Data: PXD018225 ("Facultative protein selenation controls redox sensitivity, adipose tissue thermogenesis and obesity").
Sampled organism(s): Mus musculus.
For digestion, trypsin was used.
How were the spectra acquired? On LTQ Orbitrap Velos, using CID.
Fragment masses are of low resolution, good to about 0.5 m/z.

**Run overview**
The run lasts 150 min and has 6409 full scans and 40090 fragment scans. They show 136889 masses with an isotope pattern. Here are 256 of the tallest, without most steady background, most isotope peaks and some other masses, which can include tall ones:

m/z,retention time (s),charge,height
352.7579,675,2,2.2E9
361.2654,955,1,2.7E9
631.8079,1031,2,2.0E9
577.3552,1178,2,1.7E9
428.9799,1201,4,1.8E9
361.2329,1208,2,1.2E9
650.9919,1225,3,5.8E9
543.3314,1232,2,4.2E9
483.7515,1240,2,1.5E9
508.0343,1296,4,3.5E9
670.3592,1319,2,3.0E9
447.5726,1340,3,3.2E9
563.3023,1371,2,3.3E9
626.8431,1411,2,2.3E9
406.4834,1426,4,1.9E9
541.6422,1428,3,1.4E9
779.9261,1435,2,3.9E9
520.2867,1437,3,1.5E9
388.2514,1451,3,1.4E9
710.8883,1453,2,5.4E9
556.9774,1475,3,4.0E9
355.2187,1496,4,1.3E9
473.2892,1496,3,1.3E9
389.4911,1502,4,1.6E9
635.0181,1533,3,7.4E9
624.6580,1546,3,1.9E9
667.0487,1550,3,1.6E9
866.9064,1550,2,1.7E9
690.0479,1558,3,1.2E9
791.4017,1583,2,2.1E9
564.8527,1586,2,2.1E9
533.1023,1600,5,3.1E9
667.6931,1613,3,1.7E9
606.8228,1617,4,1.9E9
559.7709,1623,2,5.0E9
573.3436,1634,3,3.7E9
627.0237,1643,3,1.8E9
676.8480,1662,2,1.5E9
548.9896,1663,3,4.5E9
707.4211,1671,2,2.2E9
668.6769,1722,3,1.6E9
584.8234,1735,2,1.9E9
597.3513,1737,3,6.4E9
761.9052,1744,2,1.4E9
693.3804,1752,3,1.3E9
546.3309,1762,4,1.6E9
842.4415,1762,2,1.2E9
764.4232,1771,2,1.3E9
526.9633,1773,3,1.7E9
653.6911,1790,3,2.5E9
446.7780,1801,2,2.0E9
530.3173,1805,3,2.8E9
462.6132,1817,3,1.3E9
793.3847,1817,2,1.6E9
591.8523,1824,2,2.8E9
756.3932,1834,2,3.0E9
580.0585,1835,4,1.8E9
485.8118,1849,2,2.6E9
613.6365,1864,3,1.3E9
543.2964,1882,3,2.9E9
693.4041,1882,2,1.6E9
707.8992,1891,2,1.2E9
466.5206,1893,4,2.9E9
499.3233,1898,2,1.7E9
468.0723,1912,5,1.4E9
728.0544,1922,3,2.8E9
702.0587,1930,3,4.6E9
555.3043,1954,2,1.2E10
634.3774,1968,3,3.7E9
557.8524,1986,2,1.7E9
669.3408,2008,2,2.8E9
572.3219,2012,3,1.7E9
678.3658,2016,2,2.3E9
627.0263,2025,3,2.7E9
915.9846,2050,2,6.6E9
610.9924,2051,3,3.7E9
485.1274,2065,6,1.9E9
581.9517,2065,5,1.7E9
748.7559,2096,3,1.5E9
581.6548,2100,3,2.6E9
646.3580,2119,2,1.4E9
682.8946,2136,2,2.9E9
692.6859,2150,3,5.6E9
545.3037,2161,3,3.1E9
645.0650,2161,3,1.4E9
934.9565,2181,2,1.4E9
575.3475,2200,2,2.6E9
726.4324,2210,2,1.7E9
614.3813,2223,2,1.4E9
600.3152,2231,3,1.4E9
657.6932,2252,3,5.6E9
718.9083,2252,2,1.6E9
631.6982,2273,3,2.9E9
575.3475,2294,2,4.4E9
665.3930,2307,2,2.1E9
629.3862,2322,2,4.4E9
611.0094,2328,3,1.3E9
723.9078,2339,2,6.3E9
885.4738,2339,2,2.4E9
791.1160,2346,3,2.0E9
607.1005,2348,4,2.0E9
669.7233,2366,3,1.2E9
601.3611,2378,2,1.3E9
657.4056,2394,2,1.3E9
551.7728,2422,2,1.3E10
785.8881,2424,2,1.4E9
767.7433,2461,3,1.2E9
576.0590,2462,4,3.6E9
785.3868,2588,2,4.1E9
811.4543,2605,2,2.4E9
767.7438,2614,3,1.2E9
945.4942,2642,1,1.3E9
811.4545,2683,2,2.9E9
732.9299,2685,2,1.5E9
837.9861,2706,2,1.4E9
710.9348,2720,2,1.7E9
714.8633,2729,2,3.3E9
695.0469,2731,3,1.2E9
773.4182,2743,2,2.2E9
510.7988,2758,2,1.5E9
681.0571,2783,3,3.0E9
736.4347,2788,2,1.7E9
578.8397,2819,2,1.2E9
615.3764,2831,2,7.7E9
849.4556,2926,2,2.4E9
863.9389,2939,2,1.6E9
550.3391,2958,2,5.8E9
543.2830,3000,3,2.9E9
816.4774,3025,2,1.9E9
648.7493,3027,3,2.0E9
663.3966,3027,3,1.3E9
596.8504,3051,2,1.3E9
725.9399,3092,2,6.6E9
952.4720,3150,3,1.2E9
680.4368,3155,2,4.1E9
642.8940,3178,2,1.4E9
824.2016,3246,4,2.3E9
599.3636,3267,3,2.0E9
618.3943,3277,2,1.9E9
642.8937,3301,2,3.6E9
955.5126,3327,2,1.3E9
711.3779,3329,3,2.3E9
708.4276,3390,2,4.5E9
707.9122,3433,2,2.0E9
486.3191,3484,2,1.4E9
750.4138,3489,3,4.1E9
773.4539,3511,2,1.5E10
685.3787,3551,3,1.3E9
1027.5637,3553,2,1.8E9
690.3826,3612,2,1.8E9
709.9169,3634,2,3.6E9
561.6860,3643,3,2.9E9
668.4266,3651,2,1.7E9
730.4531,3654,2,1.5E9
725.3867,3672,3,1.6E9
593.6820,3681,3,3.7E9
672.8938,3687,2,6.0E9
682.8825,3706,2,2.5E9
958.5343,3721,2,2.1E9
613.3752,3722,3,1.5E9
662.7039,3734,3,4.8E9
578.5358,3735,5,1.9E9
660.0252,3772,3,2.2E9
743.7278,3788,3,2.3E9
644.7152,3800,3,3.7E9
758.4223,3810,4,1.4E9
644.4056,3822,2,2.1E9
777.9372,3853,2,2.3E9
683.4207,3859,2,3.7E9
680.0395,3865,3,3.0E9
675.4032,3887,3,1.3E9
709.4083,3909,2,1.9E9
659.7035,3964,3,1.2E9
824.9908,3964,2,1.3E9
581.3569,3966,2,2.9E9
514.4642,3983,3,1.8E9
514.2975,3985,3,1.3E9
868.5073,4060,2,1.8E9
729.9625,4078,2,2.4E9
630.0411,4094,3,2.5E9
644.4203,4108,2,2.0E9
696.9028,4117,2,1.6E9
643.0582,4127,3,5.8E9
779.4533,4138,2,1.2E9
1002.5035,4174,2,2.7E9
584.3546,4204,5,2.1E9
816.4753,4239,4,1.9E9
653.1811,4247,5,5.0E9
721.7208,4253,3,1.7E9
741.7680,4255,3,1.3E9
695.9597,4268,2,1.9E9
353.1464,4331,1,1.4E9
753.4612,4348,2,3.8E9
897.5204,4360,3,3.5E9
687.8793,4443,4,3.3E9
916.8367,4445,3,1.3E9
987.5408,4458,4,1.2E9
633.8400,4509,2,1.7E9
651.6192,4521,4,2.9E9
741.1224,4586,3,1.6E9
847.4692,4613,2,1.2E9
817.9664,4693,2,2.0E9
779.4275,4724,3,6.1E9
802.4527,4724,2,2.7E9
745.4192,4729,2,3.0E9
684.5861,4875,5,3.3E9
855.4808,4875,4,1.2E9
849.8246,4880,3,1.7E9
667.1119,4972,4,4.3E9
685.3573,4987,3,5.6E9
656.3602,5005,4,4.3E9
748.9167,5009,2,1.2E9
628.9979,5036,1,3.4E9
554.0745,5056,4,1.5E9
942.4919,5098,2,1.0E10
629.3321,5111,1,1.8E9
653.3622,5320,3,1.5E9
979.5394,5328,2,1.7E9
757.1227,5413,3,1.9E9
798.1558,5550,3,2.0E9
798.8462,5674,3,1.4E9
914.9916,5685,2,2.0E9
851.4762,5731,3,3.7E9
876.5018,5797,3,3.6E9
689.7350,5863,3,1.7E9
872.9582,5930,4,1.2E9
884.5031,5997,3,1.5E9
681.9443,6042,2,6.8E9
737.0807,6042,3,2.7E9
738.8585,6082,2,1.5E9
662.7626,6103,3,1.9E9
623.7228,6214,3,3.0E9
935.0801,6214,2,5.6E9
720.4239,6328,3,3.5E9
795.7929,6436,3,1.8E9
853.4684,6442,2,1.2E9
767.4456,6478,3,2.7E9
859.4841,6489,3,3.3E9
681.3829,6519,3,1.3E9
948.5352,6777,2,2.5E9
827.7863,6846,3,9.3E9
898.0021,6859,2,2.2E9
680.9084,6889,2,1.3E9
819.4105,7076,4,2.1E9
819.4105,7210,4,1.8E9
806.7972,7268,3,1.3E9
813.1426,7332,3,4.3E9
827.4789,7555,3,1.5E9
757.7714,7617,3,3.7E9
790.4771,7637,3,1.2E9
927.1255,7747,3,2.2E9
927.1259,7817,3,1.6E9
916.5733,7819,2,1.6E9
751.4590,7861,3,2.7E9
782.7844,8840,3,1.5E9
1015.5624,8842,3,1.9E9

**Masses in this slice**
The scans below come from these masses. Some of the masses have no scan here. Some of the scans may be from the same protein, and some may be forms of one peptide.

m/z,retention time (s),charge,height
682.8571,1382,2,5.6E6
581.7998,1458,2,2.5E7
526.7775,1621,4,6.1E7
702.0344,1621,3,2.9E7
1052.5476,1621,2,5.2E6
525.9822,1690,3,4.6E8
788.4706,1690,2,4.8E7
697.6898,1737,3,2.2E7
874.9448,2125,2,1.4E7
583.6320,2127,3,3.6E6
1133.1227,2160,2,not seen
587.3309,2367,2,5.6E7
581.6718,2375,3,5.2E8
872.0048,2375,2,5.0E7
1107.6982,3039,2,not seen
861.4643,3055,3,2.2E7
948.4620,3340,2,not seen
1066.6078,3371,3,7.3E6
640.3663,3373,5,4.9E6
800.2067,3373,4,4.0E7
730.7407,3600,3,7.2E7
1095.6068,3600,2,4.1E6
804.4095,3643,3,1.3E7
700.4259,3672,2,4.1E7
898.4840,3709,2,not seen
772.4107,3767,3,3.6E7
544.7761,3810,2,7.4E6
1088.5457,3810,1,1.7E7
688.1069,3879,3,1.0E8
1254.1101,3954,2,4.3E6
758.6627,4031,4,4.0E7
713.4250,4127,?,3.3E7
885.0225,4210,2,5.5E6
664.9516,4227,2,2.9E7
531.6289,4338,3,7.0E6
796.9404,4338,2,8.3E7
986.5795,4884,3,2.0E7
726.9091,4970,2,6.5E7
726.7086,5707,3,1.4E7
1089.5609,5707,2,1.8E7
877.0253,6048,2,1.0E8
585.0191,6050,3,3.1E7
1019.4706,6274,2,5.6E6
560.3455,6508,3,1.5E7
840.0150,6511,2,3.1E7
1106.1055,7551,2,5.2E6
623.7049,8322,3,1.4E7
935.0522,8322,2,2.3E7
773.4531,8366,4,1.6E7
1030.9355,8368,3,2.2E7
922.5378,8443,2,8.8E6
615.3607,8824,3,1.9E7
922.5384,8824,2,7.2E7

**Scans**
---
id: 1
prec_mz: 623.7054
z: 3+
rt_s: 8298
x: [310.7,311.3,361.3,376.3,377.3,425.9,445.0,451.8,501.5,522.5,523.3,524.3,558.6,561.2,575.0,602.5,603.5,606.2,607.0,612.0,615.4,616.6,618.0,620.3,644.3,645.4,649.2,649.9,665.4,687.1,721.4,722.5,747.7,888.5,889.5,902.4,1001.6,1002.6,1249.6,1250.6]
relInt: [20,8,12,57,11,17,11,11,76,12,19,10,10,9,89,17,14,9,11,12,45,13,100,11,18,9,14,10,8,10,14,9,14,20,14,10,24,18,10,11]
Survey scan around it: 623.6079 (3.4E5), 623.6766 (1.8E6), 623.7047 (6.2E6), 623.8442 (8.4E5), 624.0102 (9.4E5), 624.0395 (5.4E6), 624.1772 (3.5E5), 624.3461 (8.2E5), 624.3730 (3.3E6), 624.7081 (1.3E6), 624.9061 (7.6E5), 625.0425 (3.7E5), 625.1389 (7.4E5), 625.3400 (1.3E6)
Best hit: (tmt)-EATLPFLFTPFK(tmt) 0.99
From: GPI ethanolamine phosphate transferase 1 (Pign, Q9R1S3)
Matched peaks: 376.3 y1; 523.3 y2; 620.3 y3; 310.7 y3 2+; 721.4 y4; 361.3 y4 2+; 644.3 b4; 888.5 b6; 445.0 b6 2+; 1001.6 b7; 501.5 b7 2+; 575.0 b8 2+; 1249.6 b9; 747.7 b11 2+ or y11-NH3 2+; 618.0 parent-H2O 3+; 377.3 y1 isotope; 645.4 b4 isotope; 889.5 b6 isotope; 1002.6 b7 isotope

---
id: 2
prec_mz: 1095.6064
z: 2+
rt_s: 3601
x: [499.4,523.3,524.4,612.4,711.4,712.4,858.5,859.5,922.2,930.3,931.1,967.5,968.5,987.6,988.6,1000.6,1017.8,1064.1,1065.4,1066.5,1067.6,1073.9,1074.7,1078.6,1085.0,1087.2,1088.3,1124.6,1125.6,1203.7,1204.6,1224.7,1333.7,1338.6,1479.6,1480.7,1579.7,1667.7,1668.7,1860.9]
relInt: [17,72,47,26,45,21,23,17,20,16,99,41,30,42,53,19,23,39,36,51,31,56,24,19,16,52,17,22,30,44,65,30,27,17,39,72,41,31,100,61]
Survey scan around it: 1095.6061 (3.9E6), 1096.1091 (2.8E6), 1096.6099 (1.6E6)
Best hit: (tmt)-TPALVFEHVNNTDFK(tmt) 0.99
From: Casein kinase II subunit alpha (Csnk2a1, Q60737)
Matched peaks: 523.3 y2; 967.5 y6; 1066.5 y7; 1203.7 y8; 1479.6 y10; 930.3 y14 2+; 499.4 b3; 612.4 b4; 711.4 b5; 858.5 b6; 987.6 b7; 1124.6 b8; 1667.7 b13; 712.4 b5 isotope; 968.5 y6 isotope; 1067.6 y7 isotope

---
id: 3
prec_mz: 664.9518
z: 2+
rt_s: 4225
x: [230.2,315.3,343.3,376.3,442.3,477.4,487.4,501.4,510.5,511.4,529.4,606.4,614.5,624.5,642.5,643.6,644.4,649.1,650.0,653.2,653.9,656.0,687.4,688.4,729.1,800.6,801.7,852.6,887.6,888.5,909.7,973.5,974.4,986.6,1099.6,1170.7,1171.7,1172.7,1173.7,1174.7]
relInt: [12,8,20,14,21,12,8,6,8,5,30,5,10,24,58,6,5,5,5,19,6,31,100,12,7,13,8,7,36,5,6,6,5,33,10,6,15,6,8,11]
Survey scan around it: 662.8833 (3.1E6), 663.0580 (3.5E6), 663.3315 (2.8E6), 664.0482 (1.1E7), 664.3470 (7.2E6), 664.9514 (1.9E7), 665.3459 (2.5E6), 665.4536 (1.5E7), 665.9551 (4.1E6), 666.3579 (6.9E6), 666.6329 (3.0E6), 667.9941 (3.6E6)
Best hit: (tmt)-LVSLPITK(tmt) 0.99
From: Bombesin receptor-activated protein C6orf89 homolog (Q99KU6)
Matched peaks: 376.3 y1; 477.4 y2; 687.4 y4; 800.6 y5; 887.6 y6; 986.6 y7; 343.3 b1; 442.3 b2; 529.4 b3; 642.5 b4; 852.6 b6; 624.5 b4-H2O; 315.3 a1; 501.4 a3; 614.5 a4; 656.0 parent-H2O 2+; 643.6 b4 isotope; 688.4 y4 isotope; 801.7 y5 isotope; 888.5 y6 isotope

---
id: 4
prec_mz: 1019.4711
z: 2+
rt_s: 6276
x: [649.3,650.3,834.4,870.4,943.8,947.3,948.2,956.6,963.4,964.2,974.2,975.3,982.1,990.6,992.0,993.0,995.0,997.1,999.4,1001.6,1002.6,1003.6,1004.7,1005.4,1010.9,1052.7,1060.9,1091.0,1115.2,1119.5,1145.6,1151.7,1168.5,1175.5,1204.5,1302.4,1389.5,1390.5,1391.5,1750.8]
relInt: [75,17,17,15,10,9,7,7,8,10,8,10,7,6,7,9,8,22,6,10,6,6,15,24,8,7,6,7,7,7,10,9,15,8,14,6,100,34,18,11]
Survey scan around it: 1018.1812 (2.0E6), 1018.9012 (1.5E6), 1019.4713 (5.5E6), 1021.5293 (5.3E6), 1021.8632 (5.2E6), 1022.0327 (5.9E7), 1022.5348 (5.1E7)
Best hit: (tmt)-FC(nem)NDLC(nem)VDPTEFR 0.90
From: DCN1-like protein 3 (Dcun1d3, Q8K0V2)
Matched peaks: 649.3 y5; 1204.5 y9; 834.4 b4; 947.3 b5; 1175.5 b6; 1389.5 b8; 650.3 y5 isotope; 948.2 b5 isotope; 1390.5 b8 isotope

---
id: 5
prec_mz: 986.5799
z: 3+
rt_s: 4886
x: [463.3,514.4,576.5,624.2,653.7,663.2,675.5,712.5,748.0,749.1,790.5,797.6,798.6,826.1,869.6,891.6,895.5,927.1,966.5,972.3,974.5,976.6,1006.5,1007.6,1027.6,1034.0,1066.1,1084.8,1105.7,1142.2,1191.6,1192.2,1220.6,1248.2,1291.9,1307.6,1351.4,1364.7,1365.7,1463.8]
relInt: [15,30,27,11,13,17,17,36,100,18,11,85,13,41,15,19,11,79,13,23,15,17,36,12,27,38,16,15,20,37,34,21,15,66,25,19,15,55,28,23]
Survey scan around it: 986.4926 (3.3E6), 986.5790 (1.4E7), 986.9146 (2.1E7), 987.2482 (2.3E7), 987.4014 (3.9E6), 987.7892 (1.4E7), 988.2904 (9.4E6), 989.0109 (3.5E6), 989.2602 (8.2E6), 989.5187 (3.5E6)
Best hit: no confident match

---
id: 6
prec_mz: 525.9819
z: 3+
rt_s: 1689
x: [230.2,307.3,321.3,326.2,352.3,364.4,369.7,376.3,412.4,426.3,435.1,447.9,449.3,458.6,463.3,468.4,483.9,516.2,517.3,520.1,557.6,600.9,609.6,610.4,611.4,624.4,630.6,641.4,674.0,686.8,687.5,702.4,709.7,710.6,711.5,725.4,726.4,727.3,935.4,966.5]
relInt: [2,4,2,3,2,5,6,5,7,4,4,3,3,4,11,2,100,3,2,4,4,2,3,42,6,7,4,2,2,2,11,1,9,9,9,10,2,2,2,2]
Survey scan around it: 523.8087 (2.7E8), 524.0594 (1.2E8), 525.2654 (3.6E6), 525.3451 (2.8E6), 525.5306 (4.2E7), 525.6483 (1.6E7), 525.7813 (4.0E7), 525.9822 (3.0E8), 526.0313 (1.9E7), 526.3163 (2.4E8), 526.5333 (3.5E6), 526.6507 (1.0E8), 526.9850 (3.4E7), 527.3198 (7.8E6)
Best hit: (tmt)-RPSAPIDFSK(tmt) 0.99
From: LRP chaperone MESD (Mesd, Q9ERE7)
Matched peaks: 376.3 y1; 463.3 y2; 610.4 y3; 725.4 y4; 935.4 y6; 641.4 b4; 369.7 b5 2+; 426.3 b6 2+; 966.5 b7; 483.9 b7 2+; 557.6 b8 2+; 624.4 b4-NH3; 611.4 y3 isotope; 726.4 y4 isotope

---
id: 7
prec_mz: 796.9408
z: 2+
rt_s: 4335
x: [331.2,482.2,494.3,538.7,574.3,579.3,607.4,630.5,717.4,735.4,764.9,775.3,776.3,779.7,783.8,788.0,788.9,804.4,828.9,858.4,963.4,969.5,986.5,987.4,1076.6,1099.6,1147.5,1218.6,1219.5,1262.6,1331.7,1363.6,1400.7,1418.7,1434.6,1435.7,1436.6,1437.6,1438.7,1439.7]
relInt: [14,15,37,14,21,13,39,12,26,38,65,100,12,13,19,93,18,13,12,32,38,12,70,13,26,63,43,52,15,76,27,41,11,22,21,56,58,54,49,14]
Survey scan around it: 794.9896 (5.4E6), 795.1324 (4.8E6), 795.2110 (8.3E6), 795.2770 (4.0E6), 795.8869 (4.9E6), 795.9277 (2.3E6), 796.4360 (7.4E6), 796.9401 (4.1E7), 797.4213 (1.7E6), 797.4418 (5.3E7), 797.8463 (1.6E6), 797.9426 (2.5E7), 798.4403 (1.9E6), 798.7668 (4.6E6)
Best hit: (tmt)-TYIQC(nem)IAAISR 0.99
From: Cullin-associated NEDD8-dissociated protein 1 (Cand1, Q6ZQ38)
Matched peaks: 630.5 y6; 858.4 y7; 986.5 y8; 1099.6 y9; 1262.6 y10; 331.2 b1; 494.3 b2; 607.4 b3; 735.4 b4; 963.4 b5; 1076.6 b6; 1147.5 b7; 1218.6 b8; 1331.7 b9; 1418.7 b10; 969.5 y8-NH3; 717.4 b4-H2O; 1400.7 b10-H2O; 579.3 a3; 788.0 parent-H2O 2+; 987.4 y8 isotope; 1219.5 b8 isotope

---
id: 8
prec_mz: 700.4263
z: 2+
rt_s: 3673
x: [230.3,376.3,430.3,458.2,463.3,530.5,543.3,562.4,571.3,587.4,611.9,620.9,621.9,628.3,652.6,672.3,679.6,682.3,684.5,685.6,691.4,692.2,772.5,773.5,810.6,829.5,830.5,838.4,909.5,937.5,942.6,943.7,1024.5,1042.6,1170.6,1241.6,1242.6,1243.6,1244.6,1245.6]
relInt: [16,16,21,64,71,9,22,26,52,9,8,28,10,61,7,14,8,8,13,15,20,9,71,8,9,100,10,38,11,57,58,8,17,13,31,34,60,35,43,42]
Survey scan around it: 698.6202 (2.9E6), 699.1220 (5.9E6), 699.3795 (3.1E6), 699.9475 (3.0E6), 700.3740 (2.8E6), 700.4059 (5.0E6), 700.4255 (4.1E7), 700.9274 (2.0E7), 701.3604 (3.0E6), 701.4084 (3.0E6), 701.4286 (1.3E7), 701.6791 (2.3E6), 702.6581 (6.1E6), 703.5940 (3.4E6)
Best hit: (tmt)-C(nem)LGPLVSK(tmt) 0.99
From: Cullin-associated NEDD8-dissociated protein 1 (Cand1, Q6ZQ38)
Matched peaks: 376.3 y1; 463.3 y2; 562.4 y3; 772.5 y5; 829.5 y6; 942.6 y7; 458.2 b1; 571.3 b2; 628.3 b3; 838.4 b5; 937.5 b6; 1024.5 b7; 430.3 a1; 543.3 a2; 909.5 a6; 691.4 parent-H2O 2+; 773.5 y5 isotope; 830.5 y6 isotope; 943.7 y7 isotope

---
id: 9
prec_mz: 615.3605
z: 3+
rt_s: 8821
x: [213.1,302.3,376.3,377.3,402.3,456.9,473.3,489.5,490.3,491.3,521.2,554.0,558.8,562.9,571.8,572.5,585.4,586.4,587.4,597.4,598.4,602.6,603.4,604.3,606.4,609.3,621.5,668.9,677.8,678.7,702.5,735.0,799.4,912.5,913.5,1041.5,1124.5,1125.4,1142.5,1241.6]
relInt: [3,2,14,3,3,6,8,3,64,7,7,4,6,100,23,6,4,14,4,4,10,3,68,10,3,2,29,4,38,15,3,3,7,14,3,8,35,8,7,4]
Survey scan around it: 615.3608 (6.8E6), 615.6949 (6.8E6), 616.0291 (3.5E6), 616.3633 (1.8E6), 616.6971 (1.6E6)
Best hit: (tmt)-LVEC(nem)LETVLNK(tmt) 0.99
From: AP-2 complex subunit alpha-1 (Ap2a1, P17426)
Matched peaks: 376.3 y1; 490.3 y2; 603.4 y3; 302.3 y3 2+; 702.5 y4; 402.3 y5 2+; 799.4 b4; 912.5 b5; 456.9 b5 2+; 1041.5 b6; 521.2 b6 2+; 1142.5 b7; 571.8 b7 2+; 1241.6 b8; 621.5 b8 2+; 677.8 b9 2+; 735.0 b10 2+; 473.3 y2-NH3; 585.4 y3-H2O; 586.4 y3-NH3; 1124.5 b7-H2O; 562.9 b7-H2O 2+; 668.9 b9-H2O 2+; 609.3 parent-H2O 3+; 377.3 y1 isotope; 491.3 y2 isotope; 587.4 y3-NH3 isotope; 604.3 y3 isotope; 913.5 b5 isotope; 1125.4 b7-H2O isotope

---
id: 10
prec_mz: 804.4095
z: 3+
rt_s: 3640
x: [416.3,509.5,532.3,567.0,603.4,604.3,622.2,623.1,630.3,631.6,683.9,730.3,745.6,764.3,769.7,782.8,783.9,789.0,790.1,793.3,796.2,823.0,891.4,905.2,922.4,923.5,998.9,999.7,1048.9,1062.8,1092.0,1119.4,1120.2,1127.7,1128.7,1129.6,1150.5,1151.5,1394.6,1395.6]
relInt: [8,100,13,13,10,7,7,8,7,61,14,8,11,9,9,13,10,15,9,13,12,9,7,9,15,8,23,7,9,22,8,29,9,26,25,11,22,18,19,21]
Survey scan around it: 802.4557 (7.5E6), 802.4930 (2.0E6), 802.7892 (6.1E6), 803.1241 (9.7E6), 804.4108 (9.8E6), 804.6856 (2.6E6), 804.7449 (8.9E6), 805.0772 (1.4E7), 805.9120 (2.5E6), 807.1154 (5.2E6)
Best hit: (tmt)-ADTLYELDEDGNSRAPFIR 0.99
From: GPI ethanolamine phosphate transferase 1 (Pign, Q9R1S3)
Matched peaks: 532.3 y4; 603.4 y5; 509.5 y9 2+; 567.0 y10 2+; 745.6 y13 2+; 891.4 y15 2+; 998.9 y17 2+; 416.3 b2; 630.3 b4; 793.3 b5; 922.4 b6; 1150.5 b8; 1394.6 b10; 905.2 b14 2+; 1062.8 b17 2+; 1119.4 b18 2+; 622.2 y11-H2O 2+; 923.5 b6 isotope; 1151.5 b8 isotope

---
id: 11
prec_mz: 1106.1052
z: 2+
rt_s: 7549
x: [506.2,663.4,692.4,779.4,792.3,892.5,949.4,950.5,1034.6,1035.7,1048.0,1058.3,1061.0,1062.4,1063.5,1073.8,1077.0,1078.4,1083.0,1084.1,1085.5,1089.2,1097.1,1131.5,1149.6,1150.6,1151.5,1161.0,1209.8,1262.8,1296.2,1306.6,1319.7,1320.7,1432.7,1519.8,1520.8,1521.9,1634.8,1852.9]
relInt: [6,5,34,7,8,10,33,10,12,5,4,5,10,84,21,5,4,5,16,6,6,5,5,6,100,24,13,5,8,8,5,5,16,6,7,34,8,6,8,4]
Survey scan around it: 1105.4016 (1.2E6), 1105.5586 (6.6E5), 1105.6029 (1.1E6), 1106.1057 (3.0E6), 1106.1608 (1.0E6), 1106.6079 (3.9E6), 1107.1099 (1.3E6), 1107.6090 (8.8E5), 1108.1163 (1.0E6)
Best hit: (tmt)-EFADSLGIPFLETS(fo)AK(tmt) 0.55; or (tmt)-EFADSLGIPFLET(fo)SAK(tmt) 0.35
From: Ras-related protein Rab-1A (Rab1a, P62821)
Matched peaks (best match): 663.4 y4; 792.3 y5; 1149.6 y8; 1262.8 y9; 1319.7 y10; 1432.7 y11; 1519.8 y12; 1634.8 y13; 1852.9 y15; 506.2 b2; 692.4 b4; 779.4 b5; 892.5 b6; 949.4 b7; 1062.4 b8; 1306.6 b10; 1034.6 y7-H2O or a8; 1097.1 parent-H2O 2+; 950.5 b7 isotope; 1063.5 b8 isotope; 1150.6 y8 isotope; 1320.7 y10 isotope

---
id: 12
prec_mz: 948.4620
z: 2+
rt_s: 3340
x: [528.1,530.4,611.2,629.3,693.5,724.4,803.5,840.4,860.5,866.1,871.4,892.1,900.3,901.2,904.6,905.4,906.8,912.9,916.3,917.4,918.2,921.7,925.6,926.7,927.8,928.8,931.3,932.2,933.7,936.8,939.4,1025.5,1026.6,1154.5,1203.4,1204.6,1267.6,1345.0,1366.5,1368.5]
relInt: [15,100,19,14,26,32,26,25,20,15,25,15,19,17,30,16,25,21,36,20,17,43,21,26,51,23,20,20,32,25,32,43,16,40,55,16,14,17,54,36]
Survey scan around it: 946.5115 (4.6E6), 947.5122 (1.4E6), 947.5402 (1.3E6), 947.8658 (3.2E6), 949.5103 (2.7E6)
Best hit: C(nem)AEVTLEGQM(ox)YPGK(tmt) 0.99
From: LRP chaperone MESD (Mesd, Q9ERE7)
Matched peaks: 530.4 y3; 693.5 y4; 840.4 y5; 1025.5 y7; 1154.5 y8; 1267.6 y9; 1368.5 y10; 528.1 b4; 629.3 b5; 871.4 b7; 1203.4 b10; 1366.5 b11; 611.2 b5-H2O; 724.4 b6-H2O; 939.4 parent-H2O 2+; 1026.6 y7 isotope; 1204.6 b10 isotope

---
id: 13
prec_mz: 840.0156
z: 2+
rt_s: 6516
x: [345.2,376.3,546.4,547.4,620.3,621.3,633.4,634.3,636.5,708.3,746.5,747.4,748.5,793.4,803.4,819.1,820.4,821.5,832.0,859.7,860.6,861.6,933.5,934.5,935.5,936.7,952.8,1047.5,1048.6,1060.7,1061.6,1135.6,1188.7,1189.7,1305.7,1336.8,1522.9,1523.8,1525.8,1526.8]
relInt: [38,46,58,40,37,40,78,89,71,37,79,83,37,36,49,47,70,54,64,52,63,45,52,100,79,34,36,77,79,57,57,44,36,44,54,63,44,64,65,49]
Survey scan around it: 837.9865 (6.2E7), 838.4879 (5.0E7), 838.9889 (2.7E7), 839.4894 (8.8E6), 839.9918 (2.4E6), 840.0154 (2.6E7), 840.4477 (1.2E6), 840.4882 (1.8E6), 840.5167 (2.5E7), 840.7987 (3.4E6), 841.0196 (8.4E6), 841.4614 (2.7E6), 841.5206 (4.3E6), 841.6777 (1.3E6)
Best hit: (tmt)-DFGASLLLSGLK(tmt) 0.99
From: Small ribosomal subunit protein mS27 (Mrps27, Q8BK72)
Matched peaks: 376.3 y1; 546.4 y3; 633.4 y4; 746.5 y5; 859.7 y6; 345.2 b1; 620.3 b4; 820.4 b6; 933.5 b7

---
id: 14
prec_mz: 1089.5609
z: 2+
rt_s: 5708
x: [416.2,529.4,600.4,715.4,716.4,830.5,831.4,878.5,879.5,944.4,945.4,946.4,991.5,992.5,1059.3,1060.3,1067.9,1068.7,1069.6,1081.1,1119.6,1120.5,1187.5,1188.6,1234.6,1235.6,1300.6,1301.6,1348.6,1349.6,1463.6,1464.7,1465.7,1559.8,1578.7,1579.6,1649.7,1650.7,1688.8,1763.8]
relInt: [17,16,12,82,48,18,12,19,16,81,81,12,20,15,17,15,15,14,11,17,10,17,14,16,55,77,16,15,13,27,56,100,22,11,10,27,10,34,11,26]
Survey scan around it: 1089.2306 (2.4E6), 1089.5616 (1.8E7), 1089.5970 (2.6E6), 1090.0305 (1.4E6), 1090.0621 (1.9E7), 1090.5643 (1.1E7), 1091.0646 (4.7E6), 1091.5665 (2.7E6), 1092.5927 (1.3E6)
Best hit: (tmt)-WLADYLQDNPIETSGAR 0.99
From: Slit homolog 3 protein (Slit3, Q9WVB4)
Matched peaks: 830.5 y8; 944.4 y9; 1187.5 y11; 1300.6 y12; 1463.6 y13; 1578.7 y14; 1649.7 y15; 416.2 b1; 529.4 b2; 600.4 b3; 715.4 b4; 878.5 b5; 991.5 b6; 1119.6 b7; 1234.6 b8; 1348.6 b9; 716.4 b4 isotope; 831.4 y8 isotope; 992.5 b6 isotope; 1301.6 y12 isotope

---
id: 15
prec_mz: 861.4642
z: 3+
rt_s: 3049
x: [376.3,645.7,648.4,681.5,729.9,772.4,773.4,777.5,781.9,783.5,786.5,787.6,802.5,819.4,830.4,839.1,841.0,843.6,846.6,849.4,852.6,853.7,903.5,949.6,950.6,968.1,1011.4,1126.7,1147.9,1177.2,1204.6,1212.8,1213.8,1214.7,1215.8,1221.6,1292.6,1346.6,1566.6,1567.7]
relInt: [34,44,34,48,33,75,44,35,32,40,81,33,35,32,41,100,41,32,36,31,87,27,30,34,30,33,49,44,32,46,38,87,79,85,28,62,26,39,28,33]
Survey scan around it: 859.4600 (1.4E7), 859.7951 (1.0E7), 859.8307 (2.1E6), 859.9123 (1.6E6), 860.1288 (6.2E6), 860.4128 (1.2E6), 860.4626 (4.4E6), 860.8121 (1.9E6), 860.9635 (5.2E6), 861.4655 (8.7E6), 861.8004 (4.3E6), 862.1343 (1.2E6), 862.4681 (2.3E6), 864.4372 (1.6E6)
Best hit: (tmt)-TSSASRPNFLAPLPHEMTQLR 0.99
From: SH3 and PX domain-containing protein 2B (Sh3pxd2b, A2AAY5)
Matched peaks: 648.4 y5; 1011.4 y8; 1221.6 y10; 1292.6 y11; 1126.7 y20 2+; 819.4 b6; 681.5 b11 2+; 729.9 b12 2+; 786.5 b13 2+; 903.5 b15 2+; 968.1 b16 2+; 1147.9 b19 2+; 1204.6 b20 2+; 645.7 b10 2+ or b16 3+

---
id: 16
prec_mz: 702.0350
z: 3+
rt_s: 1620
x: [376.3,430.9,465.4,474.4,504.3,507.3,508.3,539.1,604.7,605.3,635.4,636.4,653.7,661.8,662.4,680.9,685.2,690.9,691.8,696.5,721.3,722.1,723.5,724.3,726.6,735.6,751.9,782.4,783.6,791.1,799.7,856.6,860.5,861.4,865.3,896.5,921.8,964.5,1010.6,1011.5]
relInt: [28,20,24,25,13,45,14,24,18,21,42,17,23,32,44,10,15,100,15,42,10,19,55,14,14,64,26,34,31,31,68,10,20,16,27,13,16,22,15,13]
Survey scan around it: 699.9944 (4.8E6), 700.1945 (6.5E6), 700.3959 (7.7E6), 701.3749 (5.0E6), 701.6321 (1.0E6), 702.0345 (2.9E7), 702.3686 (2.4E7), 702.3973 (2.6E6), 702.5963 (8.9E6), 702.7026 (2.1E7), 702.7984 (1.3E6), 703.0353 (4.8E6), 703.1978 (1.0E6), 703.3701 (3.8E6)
Best hit: (tmt)-HINEHSFNNFQMK(tmt) 0.99
From: Adenylate cyclase type 6 (Adcy6, Q01341)
Matched peaks: 376.3 y1; 507.3 y2; 635.4 y3; 782.4 y4; 896.5 y5; 1010.6 y6; 504.3 y10 3+; 723.5 b4; 860.5 b5; 430.9 b5 2+; 474.4 b6 2+; 604.7 b8 2+; 661.8 b9 2+; 735.6 b10 2+; 799.7 b11 2+; 465.4 b6-H2O 2+; 508.3 y2 isotope; 636.4 y3 isotope; 724.3 b4 isotope

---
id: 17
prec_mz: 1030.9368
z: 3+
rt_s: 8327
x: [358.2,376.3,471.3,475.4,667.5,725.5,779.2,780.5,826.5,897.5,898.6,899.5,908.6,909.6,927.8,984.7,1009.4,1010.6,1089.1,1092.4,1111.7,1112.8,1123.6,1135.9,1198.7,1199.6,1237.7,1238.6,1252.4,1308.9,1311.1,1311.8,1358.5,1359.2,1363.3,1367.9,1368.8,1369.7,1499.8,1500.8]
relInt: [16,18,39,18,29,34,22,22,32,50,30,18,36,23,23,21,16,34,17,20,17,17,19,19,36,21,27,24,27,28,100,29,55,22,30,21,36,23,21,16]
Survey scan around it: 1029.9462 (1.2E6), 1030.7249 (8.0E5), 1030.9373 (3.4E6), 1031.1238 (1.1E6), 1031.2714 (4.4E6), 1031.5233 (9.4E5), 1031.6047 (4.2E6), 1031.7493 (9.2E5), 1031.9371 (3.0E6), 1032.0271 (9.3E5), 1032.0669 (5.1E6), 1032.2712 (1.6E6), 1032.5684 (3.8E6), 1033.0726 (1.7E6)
Best hit: (tmt)-QIPVLQTNNGPSLMGLSTIATHLVK(tmt) 0.99
From: Eukaryotic translation elongation factor 1 epsilon-1 (Eef1e1, Q9D1M4)
Matched peaks: 376.3 y1; 475.4 y2; 725.5 y4; 826.5 y5; 897.5 y6; 1010.6 y7; 1111.7 y8; 1198.7 y9; 1311.8 y10; 1368.8 y11; 1499.8 y12; 927.8 y16 2+; 984.7 y17 2+; 1092.4 y19 2+; 1311.1 y23 2+; 358.2 b1; 471.3 b2; 667.5 b4; 780.5 b5; 908.6 b6; 1123.6 b8; 1237.7 b9; 1252.4 b22 2+; 1308.9 b23 2+; 1358.5 b24 2+; 1089.1 b19-H2O 2+ or b19-NH3 2+; 898.6 y6 isotope; 909.6 b6 isotope; 1199.6 y9 isotope; 1238.6 b9 isotope; 1369.7 y11 isotope; 1500.8 y12 isotope

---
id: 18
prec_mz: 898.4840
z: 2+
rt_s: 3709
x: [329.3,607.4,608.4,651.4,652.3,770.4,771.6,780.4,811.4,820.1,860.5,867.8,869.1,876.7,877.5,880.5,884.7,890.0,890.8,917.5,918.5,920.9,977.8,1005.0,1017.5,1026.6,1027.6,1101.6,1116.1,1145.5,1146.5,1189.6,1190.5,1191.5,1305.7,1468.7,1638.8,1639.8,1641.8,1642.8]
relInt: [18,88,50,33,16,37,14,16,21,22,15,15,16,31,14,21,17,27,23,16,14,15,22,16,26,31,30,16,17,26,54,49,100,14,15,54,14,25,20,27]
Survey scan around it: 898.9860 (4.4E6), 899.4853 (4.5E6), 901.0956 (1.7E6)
Best hit: (tmt)-VYDYFVESTSK(tmt) 0.99
From: Kelch domain-containing protein 7A (Klhdc7a, A2APT9)
Matched peaks: 651.4 y4; 780.4 y5; 1026.6 y7; 1189.6 y8; 329.3 b1; 607.4 b3; 770.4 b4; 917.5 b5; 1145.5 b7; 1305.7 a9; 652.3 y4 isotope; 771.6 b4 isotope

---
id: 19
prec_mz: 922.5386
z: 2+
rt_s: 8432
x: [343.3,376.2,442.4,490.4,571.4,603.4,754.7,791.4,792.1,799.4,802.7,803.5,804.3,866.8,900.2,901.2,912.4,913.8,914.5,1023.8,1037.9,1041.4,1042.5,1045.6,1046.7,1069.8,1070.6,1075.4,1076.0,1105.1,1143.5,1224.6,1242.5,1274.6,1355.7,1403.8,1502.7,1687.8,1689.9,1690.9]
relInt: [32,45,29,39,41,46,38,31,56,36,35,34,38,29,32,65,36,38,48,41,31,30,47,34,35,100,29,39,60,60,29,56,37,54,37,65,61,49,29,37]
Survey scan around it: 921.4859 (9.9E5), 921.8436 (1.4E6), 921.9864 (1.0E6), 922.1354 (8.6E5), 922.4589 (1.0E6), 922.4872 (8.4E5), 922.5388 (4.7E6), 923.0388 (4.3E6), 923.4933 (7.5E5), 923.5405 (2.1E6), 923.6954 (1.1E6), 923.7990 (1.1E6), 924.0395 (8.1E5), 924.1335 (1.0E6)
The same neutral mass as scan 9, in a different charge state, but 6 min earlier. Shared peaks include that scan's b4, b5, b6, y1, y2 and y3.
Best hit: (tmt)-LVEC(nem)LETVLNK(tmt) 0.99
From: AP-2 complex subunit alpha-1 (Ap2a1, P17426)
Matched peaks: 376.2 y1; 490.4 y2; 603.4 y3; 803.5 y5; 1045.6 y7; 343.3 b1; 442.4 b2; 571.4 b3; 799.4 b4; 912.4 b5; 1041.4 b6; 913.8 parent-H2O 2+

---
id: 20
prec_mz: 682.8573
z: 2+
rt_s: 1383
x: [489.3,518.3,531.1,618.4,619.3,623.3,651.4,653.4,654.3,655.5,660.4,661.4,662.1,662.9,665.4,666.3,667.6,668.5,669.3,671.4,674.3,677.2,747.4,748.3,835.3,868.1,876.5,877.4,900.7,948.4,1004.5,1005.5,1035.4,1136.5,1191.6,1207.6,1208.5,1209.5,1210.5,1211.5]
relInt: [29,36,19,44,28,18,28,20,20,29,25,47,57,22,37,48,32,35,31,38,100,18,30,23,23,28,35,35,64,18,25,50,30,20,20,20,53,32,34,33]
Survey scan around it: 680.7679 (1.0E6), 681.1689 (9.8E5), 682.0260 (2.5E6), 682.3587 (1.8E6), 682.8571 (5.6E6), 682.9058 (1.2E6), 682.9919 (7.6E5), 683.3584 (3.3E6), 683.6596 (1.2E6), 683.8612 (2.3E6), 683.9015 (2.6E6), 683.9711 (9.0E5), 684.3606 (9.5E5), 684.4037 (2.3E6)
Best hit: (tmt)-TSLSEEQWR 0.99
From: Perlecan (heparan sulfate proteoglycan 2) (Hspg2, A0A571BD72)
Matched peaks: 489.3 y3; 747.4 y5; 876.5 b6; 1004.5 b7; 618.4 y4 or b4

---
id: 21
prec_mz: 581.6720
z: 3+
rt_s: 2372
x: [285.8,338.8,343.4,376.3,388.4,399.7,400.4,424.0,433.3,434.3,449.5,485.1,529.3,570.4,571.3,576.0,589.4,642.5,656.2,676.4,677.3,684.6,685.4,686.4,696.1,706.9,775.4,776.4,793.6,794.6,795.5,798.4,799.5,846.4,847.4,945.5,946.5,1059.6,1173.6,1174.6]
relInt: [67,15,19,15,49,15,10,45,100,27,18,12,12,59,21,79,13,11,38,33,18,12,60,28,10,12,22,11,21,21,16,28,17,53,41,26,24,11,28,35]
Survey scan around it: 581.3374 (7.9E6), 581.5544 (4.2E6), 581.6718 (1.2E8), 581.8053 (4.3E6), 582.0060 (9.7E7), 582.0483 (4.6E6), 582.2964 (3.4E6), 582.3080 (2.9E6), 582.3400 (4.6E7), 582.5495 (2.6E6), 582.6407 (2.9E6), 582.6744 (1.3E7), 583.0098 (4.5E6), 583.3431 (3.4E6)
Best hit: (tmt)-NANFVAVLDHGK(tmt) 0.99
From: ATP-binding cassette sub-family B member 10, mitochondrial (Abcb10, Q9JI39)
Matched peaks: 376.3 y1; 433.3 y2; 570.4 y3; 285.8 y3 2+; 685.4 y4; 343.4 y4 2+; 798.4 y5; 449.5 y6 2+; 485.1 y7 2+; 529.3 b3; 676.4 b4; 338.8 b4 2+; 775.4 b5; 388.4 b5 2+; 846.4 b6; 424.0 b6 2+; 945.5 b7; 1173.6 b9; 656.2 b10 2+; 684.6 b11 2+; 399.7 y5 2+ or y9-H2O 3+; 576.0 parent-H2O 3+; 434.3 y2 isotope; 571.3 y3 isotope; 677.3 b4 isotope; 686.4 y4 isotope; 776.4 b5 isotope; 799.5 y5 isotope

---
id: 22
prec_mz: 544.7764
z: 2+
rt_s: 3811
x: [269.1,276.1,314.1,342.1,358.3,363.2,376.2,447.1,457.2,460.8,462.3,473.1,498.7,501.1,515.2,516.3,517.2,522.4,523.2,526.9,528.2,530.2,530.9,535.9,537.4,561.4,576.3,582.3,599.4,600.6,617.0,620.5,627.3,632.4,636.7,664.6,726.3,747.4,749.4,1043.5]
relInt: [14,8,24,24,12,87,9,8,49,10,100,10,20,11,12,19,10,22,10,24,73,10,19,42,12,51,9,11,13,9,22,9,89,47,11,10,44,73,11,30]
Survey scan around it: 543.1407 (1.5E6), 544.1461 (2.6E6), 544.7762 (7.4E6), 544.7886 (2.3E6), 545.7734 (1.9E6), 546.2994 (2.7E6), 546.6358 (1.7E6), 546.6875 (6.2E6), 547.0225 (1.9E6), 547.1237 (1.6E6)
Best hit: C(nem)LDAVVSTR 0.99
From: Cullin-associated NEDD8-dissociated protein 1 (Cand1, Q6ZQ38)
Matched peaks: 276.1 y2; 363.2 y3; 462.3 y4; 561.4 y5; 632.4 y6; 747.4 y7; 342.1 b2; 457.2 b3; 528.2 b4; 627.3 b5; 726.3 b6; 314.1 a2; 535.9 parent-H2O 2+

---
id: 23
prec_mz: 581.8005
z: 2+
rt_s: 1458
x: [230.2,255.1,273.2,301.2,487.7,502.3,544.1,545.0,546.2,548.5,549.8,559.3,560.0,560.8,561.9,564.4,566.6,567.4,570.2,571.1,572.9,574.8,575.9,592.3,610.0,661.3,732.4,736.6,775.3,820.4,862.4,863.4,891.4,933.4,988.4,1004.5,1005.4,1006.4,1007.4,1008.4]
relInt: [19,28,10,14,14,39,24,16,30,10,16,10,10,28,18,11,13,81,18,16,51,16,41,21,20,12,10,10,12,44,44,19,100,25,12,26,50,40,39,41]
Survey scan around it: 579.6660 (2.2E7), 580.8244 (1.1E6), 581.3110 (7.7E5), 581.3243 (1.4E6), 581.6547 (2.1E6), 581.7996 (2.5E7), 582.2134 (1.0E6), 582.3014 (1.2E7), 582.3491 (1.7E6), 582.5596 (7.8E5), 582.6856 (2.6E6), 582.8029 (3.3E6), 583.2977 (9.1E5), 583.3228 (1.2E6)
Best hit: (tmt)-ASGFC(nem)APR 0.99
From: Adenylate cyclase type 6 (Adcy6, Q01341)
Matched peaks: 775.3 y6; 862.4 y7; 301.2 b1; 592.3 b4; 820.4 b5; 891.4 b6; 988.4 b7; 255.1 y2-NH3; 273.2 a1; 572.9 parent-H2O 2+; 863.4 y7 isotope

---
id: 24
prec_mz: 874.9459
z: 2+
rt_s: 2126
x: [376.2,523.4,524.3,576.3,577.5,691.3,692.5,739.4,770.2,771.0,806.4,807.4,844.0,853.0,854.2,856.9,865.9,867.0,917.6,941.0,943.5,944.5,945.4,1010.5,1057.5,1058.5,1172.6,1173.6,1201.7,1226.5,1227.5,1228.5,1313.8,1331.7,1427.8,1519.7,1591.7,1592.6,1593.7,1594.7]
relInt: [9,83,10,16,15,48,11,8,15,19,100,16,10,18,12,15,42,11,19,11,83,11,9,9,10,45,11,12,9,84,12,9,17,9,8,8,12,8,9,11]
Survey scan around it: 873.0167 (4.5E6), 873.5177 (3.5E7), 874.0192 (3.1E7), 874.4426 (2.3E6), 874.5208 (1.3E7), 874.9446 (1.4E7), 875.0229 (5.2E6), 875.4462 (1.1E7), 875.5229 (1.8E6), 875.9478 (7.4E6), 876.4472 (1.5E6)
Best hit: (tmt)-STGTDDGFTDFK(tmt) 0.99
From: Synergin gamma (Synrg, Q5SV85)
Matched peaks: 376.2 y1; 523.4 y2; 739.4 y4; 943.5 y6; 1058.5 y7; 1173.6 y8; 1331.7 y10; 576.3 b4; 691.3 b5; 806.4 b6; 1010.5 b8; 1226.5 b10; 865.9 parent-H2O 2+; 524.3 y2 isotope; 692.5 b5 isotope; 807.4 b6 isotope; 944.5 y6 isotope; 1227.5 b10 isotope

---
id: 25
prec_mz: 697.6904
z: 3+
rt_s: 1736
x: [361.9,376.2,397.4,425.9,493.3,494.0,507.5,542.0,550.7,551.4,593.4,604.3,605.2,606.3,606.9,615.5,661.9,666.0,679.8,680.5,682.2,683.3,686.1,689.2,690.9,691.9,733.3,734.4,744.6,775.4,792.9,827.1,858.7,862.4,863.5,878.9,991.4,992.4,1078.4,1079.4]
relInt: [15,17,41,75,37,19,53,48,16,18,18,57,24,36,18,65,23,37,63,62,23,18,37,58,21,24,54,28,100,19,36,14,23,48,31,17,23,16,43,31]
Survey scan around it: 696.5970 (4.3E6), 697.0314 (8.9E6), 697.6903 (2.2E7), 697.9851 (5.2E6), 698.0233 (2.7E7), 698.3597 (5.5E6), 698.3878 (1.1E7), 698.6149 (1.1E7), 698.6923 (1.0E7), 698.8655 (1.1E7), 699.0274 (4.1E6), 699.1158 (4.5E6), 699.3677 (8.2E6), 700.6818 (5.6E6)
Best hit: (tmt)-IIHEAGYSEEEC(nem)K(tmt) 0.99
From: Guanine nucleotide-binding protein G(i) subunit alpha-1 (Gnai1, B2RSH2)
Matched peaks: 376.2 y1; 604.3 y2; 733.3 y3; 862.4 y4; 991.4 y5; 1078.4 y6; 593.4 b3; 361.9 b4 2+; 397.4 b5 2+; 425.9 b6 2+; 507.5 b7 2+; 550.7 b8 2+; 615.5 b9 2+; 679.8 b10 2+; 744.6 b11 2+; 858.7 b12 2+; 775.4 b5-H2O; 691.9 parent-H2O 3+; 605.2 y2 isotope; 734.4 y3 isotope; 863.5 y4 isotope; 992.4 y5 isotope; 1079.4 y6 isotope

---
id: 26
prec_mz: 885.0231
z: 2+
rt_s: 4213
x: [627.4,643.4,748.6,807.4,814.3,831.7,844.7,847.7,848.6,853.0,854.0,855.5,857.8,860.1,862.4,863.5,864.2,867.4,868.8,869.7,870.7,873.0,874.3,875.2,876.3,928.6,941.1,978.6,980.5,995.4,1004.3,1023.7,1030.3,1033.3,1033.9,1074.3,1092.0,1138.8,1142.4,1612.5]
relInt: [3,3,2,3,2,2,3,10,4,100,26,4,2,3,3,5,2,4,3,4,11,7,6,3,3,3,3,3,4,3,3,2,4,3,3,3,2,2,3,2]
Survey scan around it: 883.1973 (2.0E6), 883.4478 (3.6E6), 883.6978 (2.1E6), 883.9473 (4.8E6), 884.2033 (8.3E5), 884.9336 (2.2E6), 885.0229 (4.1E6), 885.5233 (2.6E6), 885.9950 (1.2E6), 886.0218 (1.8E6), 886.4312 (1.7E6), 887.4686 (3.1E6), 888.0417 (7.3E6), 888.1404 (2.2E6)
Best hit: (tmt)-IGLNM(ox)GPVVAGVIGAR 0.90
From: Adenylate cyclase type 6 (Adcy6, Q01341)
Matched peaks: 643.4 y7; 995.4 y11; 1142.4 y12; 627.4 b4; 814.3 b6-NH3

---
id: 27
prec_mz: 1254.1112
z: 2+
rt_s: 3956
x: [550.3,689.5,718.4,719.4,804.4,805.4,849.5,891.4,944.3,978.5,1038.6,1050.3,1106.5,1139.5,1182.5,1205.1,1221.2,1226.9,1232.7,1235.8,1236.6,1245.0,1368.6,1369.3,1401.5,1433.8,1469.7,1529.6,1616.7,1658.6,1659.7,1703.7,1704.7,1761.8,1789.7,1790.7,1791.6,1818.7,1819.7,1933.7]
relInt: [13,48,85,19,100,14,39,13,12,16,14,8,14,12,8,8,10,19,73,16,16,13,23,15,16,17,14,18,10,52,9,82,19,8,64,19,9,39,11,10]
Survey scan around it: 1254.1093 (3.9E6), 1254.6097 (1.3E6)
Best hit: (tmt)-SGSIDDSFTDFQEMPASSK(tmt) 0.99
From: Synergin gamma (Synrg, Q5SV85)
Matched peaks: 550.3 y3; 718.4 y5; 849.5 y6; 978.5 y7; 1106.5 y8; 1368.6 y10; 1469.7 y11; 1616.7 y12; 1703.7 y13; 1818.7 y14; 1933.7 y15; 689.5 b5; 804.4 b6; 891.4 b7; 1038.6 b8; 1139.5 b9; 1401.5 b11; 1529.6 b12; 1658.6 b13; 1789.7 b14; 1761.8 a14; 1245.0 parent-H2O 2+; 719.4 y5 isotope; 805.4 b6 isotope; 1659.7 b13 isotope; 1704.7 y13 isotope; 1790.7 b14 isotope; 1819.7 y14 isotope

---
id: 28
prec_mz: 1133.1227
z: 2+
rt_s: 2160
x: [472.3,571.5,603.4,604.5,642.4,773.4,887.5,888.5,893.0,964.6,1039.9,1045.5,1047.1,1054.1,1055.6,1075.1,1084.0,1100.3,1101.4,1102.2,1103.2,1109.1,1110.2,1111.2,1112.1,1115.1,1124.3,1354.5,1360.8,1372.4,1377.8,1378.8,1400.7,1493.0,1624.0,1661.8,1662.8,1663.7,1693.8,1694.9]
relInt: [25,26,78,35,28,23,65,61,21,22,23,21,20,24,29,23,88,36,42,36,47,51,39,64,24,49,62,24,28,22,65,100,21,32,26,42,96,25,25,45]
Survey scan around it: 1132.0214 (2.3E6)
Best hit: (tmt)-NQVAMNPTNTVFDAK(tmt)R isolated at M+1 0.95
From: Heat shock cognate 71 kDa protein (Hspa8, P63017)
Matched peaks: 603.4 y3; 964.6 y6; 1377.8 y10; 1693.8 y13; 472.3 b2; 571.5 b3; 642.4 b4; 773.4 b5; 887.5 b6; 1661.8 b13; 1045.5 b15 2+; 1360.8 y10-NH3; 604.5 y3 isotope

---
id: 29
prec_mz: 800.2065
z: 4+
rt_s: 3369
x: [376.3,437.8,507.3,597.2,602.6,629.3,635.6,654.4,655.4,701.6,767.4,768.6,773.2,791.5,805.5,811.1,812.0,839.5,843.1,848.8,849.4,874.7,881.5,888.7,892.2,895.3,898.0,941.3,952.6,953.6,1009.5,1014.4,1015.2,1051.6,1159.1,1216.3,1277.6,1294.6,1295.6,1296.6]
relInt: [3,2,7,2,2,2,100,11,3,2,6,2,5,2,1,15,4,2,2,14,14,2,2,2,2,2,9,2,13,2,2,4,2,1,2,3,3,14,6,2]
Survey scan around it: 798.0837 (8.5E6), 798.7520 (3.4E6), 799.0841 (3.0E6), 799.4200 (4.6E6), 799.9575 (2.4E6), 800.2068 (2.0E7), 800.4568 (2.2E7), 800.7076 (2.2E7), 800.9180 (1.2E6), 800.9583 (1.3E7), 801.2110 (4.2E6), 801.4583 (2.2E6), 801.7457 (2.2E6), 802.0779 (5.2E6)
Best hit: (tmt)-SK(tmt)AELSEEK(tmt)VDPTSQNLFMK(tmt) 0.99
From: SH3 and PX domain-containing protein 2B (Sh3pxd2b, A2AAY5)
Matched peaks: 376.3 y1; 507.3 y2; 654.4 y3; 767.4 y4; 881.5 y5; 1009.5 y6; 1294.6 y9; 437.8 b4 2+; 952.6 b11 2+; 635.6 b11 3+; 773.2 b15 3+; 1216.3 b16 2+; 811.1 b16 3+; 848.8 b17 3+; 898.0 b18 3+; 1277.6 y9-NH3; 655.4 y3 isotope; 768.6 y4 isotope; 1295.6 y9 isotope

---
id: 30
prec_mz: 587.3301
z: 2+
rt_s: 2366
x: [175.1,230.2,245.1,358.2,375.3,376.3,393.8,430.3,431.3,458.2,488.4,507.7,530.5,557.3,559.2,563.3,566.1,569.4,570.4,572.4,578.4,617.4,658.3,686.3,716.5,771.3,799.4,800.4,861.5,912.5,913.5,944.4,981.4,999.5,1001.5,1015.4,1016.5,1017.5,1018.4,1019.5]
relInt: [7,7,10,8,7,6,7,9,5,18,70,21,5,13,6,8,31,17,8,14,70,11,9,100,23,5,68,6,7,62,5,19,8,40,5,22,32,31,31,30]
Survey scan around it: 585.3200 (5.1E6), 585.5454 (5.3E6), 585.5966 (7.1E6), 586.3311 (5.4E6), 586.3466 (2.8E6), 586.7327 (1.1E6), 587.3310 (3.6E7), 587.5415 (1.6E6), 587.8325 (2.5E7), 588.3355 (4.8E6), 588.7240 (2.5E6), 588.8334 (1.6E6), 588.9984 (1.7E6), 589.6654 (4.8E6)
Best hit: (tmt)-C(nem)VEILSR 0.99
From: 2-hydroxyacyl-CoA lyase 2 (Ilvbl, Q8BU33)
Matched peaks: 175.1 y1; 375.3 y3; 488.4 y4; 617.4 y5; 716.5 y6; 458.2 b1; 557.3 b2; 686.3 b3; 799.4 b4; 912.5 b5; 999.5 b6; 358.2 y3-NH3; 981.4 b6-H2O; 430.3 a1; 658.3 a3; 245.1 y2-NH3 or y4 2+; 578.4 parent-H2O 2+; 800.4 b4 isotope; 913.5 b5 isotope

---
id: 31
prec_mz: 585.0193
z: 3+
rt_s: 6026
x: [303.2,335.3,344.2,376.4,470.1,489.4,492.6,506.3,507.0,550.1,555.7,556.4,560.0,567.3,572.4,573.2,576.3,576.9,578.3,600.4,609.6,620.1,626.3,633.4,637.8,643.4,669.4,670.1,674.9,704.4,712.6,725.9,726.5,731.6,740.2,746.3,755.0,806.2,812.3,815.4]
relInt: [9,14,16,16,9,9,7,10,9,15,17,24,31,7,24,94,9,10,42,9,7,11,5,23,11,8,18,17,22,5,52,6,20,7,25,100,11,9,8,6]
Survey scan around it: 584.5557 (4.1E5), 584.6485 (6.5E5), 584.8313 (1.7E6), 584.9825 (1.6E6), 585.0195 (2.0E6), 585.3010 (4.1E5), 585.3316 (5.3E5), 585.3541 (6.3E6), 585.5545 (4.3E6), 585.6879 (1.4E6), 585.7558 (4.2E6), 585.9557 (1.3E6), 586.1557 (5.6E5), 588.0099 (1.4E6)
Best hit: (tmt)-IGLNMGPVVAGVIGAR 0.90
From: Adenylate cyclase type 6 (Adcy6, Q01341)
Matched peaks: 303.2 y3; 572.4 y6; 643.4 y7; 470.1 y10 2+; 815.4 b6; 506.3 b8 2+; 620.1 b11 2+; 669.4 b12 2+; 725.9 b13 2+; 626.3 y7-NH3

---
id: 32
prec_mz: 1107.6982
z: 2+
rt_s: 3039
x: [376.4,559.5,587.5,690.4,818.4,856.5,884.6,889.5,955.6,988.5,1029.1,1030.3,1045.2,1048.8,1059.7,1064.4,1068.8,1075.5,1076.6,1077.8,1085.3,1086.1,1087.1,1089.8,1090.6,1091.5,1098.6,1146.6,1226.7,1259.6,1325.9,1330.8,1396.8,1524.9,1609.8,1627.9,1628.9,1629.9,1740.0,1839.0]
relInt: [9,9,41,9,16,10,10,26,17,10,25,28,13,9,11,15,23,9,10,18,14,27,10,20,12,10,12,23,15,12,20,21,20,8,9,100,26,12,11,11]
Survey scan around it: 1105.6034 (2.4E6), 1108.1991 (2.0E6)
Best hit: (tmt)-K(tmt)PTVALSAVAGASQVK(tmt) 0.99
From: GATOR2 complex protein WDR59 (Wdr59, Q8C0M0)
Matched peaks: 376.4 y1; 690.4 y4; 818.4 y6; 889.5 y7; 988.5 y8; 1059.7 y9; 1146.6 y10; 1259.6 y11; 1330.8 y12; 1627.9 y15; 587.5 b1; 884.6 b4; 955.6 b5; 1068.8 b6; 1226.7 b8; 1325.9 b9; 1396.8 b10; 1524.9 b12; 1740.0 b14; 1839.0 b15; 559.5 a1; 856.5 a4; 1098.6 parent-H2O 2+; 1628.9 y15 isotope

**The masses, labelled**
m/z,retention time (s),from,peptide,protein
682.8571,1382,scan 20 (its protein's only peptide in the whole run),(tmt)-TSLSEEQWR,Hspg2 (rests on one peptide)
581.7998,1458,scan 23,(tmt)-ASGFC(nem)APR,Adcy6
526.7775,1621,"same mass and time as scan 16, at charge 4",(tmt)-HINEHSFNNFQMK(tmt),Adcy6
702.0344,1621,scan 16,(tmt)-HINEHSFNNFQMK(tmt),Adcy6
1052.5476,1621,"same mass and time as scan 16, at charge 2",(tmt)-HINEHSFNNFQMK(tmt),Adcy6
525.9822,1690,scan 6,(tmt)-RPSAPIDFSK(tmt),Mesd
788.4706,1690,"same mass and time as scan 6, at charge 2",(tmt)-RPSAPIDFSK(tmt),Mesd
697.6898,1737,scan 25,(tmt)-IIHEAGYSEEEC(nem)K(tmt),Gnai1
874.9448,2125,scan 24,(tmt)-STGTDDGFTDFK(tmt),Synrg
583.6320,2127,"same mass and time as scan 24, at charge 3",(tmt)-STGTDDGFTDFK(tmt),Synrg
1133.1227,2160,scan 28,(tmt)-NQVAMNPTNTVFDAK(tmt)R isolated at M+1,Hspa8
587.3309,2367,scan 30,(tmt)-C(nem)VEILSR,Ilvbl
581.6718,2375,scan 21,(tmt)-NANFVAVLDHGK(tmt),Abcb10
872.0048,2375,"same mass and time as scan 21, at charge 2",(tmt)-NANFVAVLDHGK(tmt),Abcb10
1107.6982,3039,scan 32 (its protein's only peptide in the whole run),(tmt)-K(tmt)PTVALSAVAGASQVK(tmt),Wdr59 (rests on one peptide)
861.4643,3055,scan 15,(tmt)-TSSASRPNFLAPLPHEMTQLR,Sh3pxd2b
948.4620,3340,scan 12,C(nem)AEVTLEGQM(ox)YPGK(tmt),Mesd
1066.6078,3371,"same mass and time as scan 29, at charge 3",(tmt)-SK(tmt)AELSEEK(tmt)VDPTSQNLFMK(tmt),Sh3pxd2b
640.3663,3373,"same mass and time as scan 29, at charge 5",(tmt)-SK(tmt)AELSEEK(tmt)VDPTSQNLFMK(tmt),Sh3pxd2b
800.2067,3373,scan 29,(tmt)-SK(tmt)AELSEEK(tmt)VDPTSQNLFMK(tmt),Sh3pxd2b
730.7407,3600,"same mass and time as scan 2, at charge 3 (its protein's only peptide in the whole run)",(tmt)-TPALVFEHVNNTDFK(tmt),Csnk2a1 (rests on one peptide)
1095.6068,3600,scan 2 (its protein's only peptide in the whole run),(tmt)-TPALVFEHVNNTDFK(tmt),Csnk2a1 (rests on one peptide)
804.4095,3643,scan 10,(tmt)-ADTLYELDEDGNSRAPFIR,Pign
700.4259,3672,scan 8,(tmt)-C(nem)LGPLVSK(tmt),Cand1
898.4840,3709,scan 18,(tmt)-VYDYFVESTSK(tmt),Klhdc7a
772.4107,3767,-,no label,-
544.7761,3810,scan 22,C(nem)LDAVVSTR,Cand1
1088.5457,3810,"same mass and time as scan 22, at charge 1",C(nem)LDAVVSTR,Cand1
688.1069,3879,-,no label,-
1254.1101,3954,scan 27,(tmt)-SGSIDDSFTDFQEMPASSK(tmt),Synrg
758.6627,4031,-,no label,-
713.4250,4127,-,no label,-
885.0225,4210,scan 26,(tmt)-IGLNM(ox)GPVVAGVIGAR,Adcy6
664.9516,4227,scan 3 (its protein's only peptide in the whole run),(tmt)-LVSLPITK(tmt),Bombesin receptor-activated protein C6orf89 homolog (Q99KU6) (rests on one peptide)
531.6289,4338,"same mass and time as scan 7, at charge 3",(tmt)-TYIQC(nem)IAAISR,Cand1
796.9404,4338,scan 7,(tmt)-TYIQC(nem)IAAISR,Cand1
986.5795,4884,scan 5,no label,-
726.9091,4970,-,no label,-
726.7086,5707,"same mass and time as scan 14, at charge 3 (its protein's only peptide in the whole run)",(tmt)-WLADYLQDNPIETSGAR,Slit3 (rests on one peptide)
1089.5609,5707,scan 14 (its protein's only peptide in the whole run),(tmt)-WLADYLQDNPIETSGAR,Slit3 (rests on one peptide)
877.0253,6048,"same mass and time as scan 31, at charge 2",(tmt)-IGLNMGPVVAGVIGAR,Adcy6
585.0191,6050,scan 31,(tmt)-IGLNMGPVVAGVIGAR,Adcy6
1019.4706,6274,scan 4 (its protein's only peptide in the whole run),(tmt)-FC(nem)NDLC(nem)VDPTEFR,Dcun1d3 (rests on one peptide)
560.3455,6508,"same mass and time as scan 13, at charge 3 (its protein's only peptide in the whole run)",(tmt)-DFGASLLLSGLK(tmt),Mrps27 (rests on one peptide)
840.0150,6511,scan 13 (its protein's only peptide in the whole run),(tmt)-DFGASLLLSGLK(tmt),Mrps27 (rests on one peptide)
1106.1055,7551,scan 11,(tmt)-EFADSLGIPFLETS(fo)AK(tmt) (site uncertain),Rab1a
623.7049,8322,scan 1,(tmt)-EATLPFLFTPFK(tmt),Pign
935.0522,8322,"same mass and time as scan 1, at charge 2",(tmt)-EATLPFLFTPFK(tmt),Pign
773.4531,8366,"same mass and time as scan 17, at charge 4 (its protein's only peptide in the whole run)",(tmt)-QIPVLQTNNGPSLMGLSTIATHLVK(tmt),Eef1e1 (rests on one peptide)
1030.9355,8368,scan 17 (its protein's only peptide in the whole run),(tmt)-QIPVLQTNNGPSLMGLSTIATHLVK(tmt),Eef1e1 (rests on one peptide)
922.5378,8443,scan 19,(tmt)-LVEC(nem)LETVLNK(tmt),Ap2a1
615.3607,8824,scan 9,(tmt)-LVEC(nem)LETVLNK(tmt),Ap2a1
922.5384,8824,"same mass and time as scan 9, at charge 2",(tmt)-LVEC(nem)LETVLNK(tmt),Ap2a1

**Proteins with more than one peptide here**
- Scans 1 and 10: 2 peptides of GPI ethanolamine phosphate transferase 1 (Pign, Q9R1S3). These scans cover residues 56-74 and 380-391 of its 931 residues.
- Scans 6 and 12: 2 peptides of LRP chaperone MESD (Mesd, Q9ERE7). These scans cover residues 77-86 and 171-184 of its 224 residues.
- Scans 7, 8 and 22: 3 peptides of Cullin-associated NEDD8-dissociated protein 1 (Cand1, Q6ZQ38). These scans cover residues 71-78, 233-243 and 356-364 of its 1230 residues.
- Scans 15 and 29: 2 peptides of SH3 and PX domain-containing protein 2B (Sh3pxd2b, A2AAY5). These scans cover residues 428-448 and 615-634 of its 908 residues.
- Scans 16, 23, 26 and 31: 3 peptides of Adenylate cyclase type 6 (Adcy6, Q01341). These scans cover residues 34-41 and 1069-1097 of its 1165 residues.
- Scans 24 and 27: 2 peptides of Synergin gamma (Synrg, Q5SV85). These scans cover residues 465-483 and 559-570 of its 1306 residues.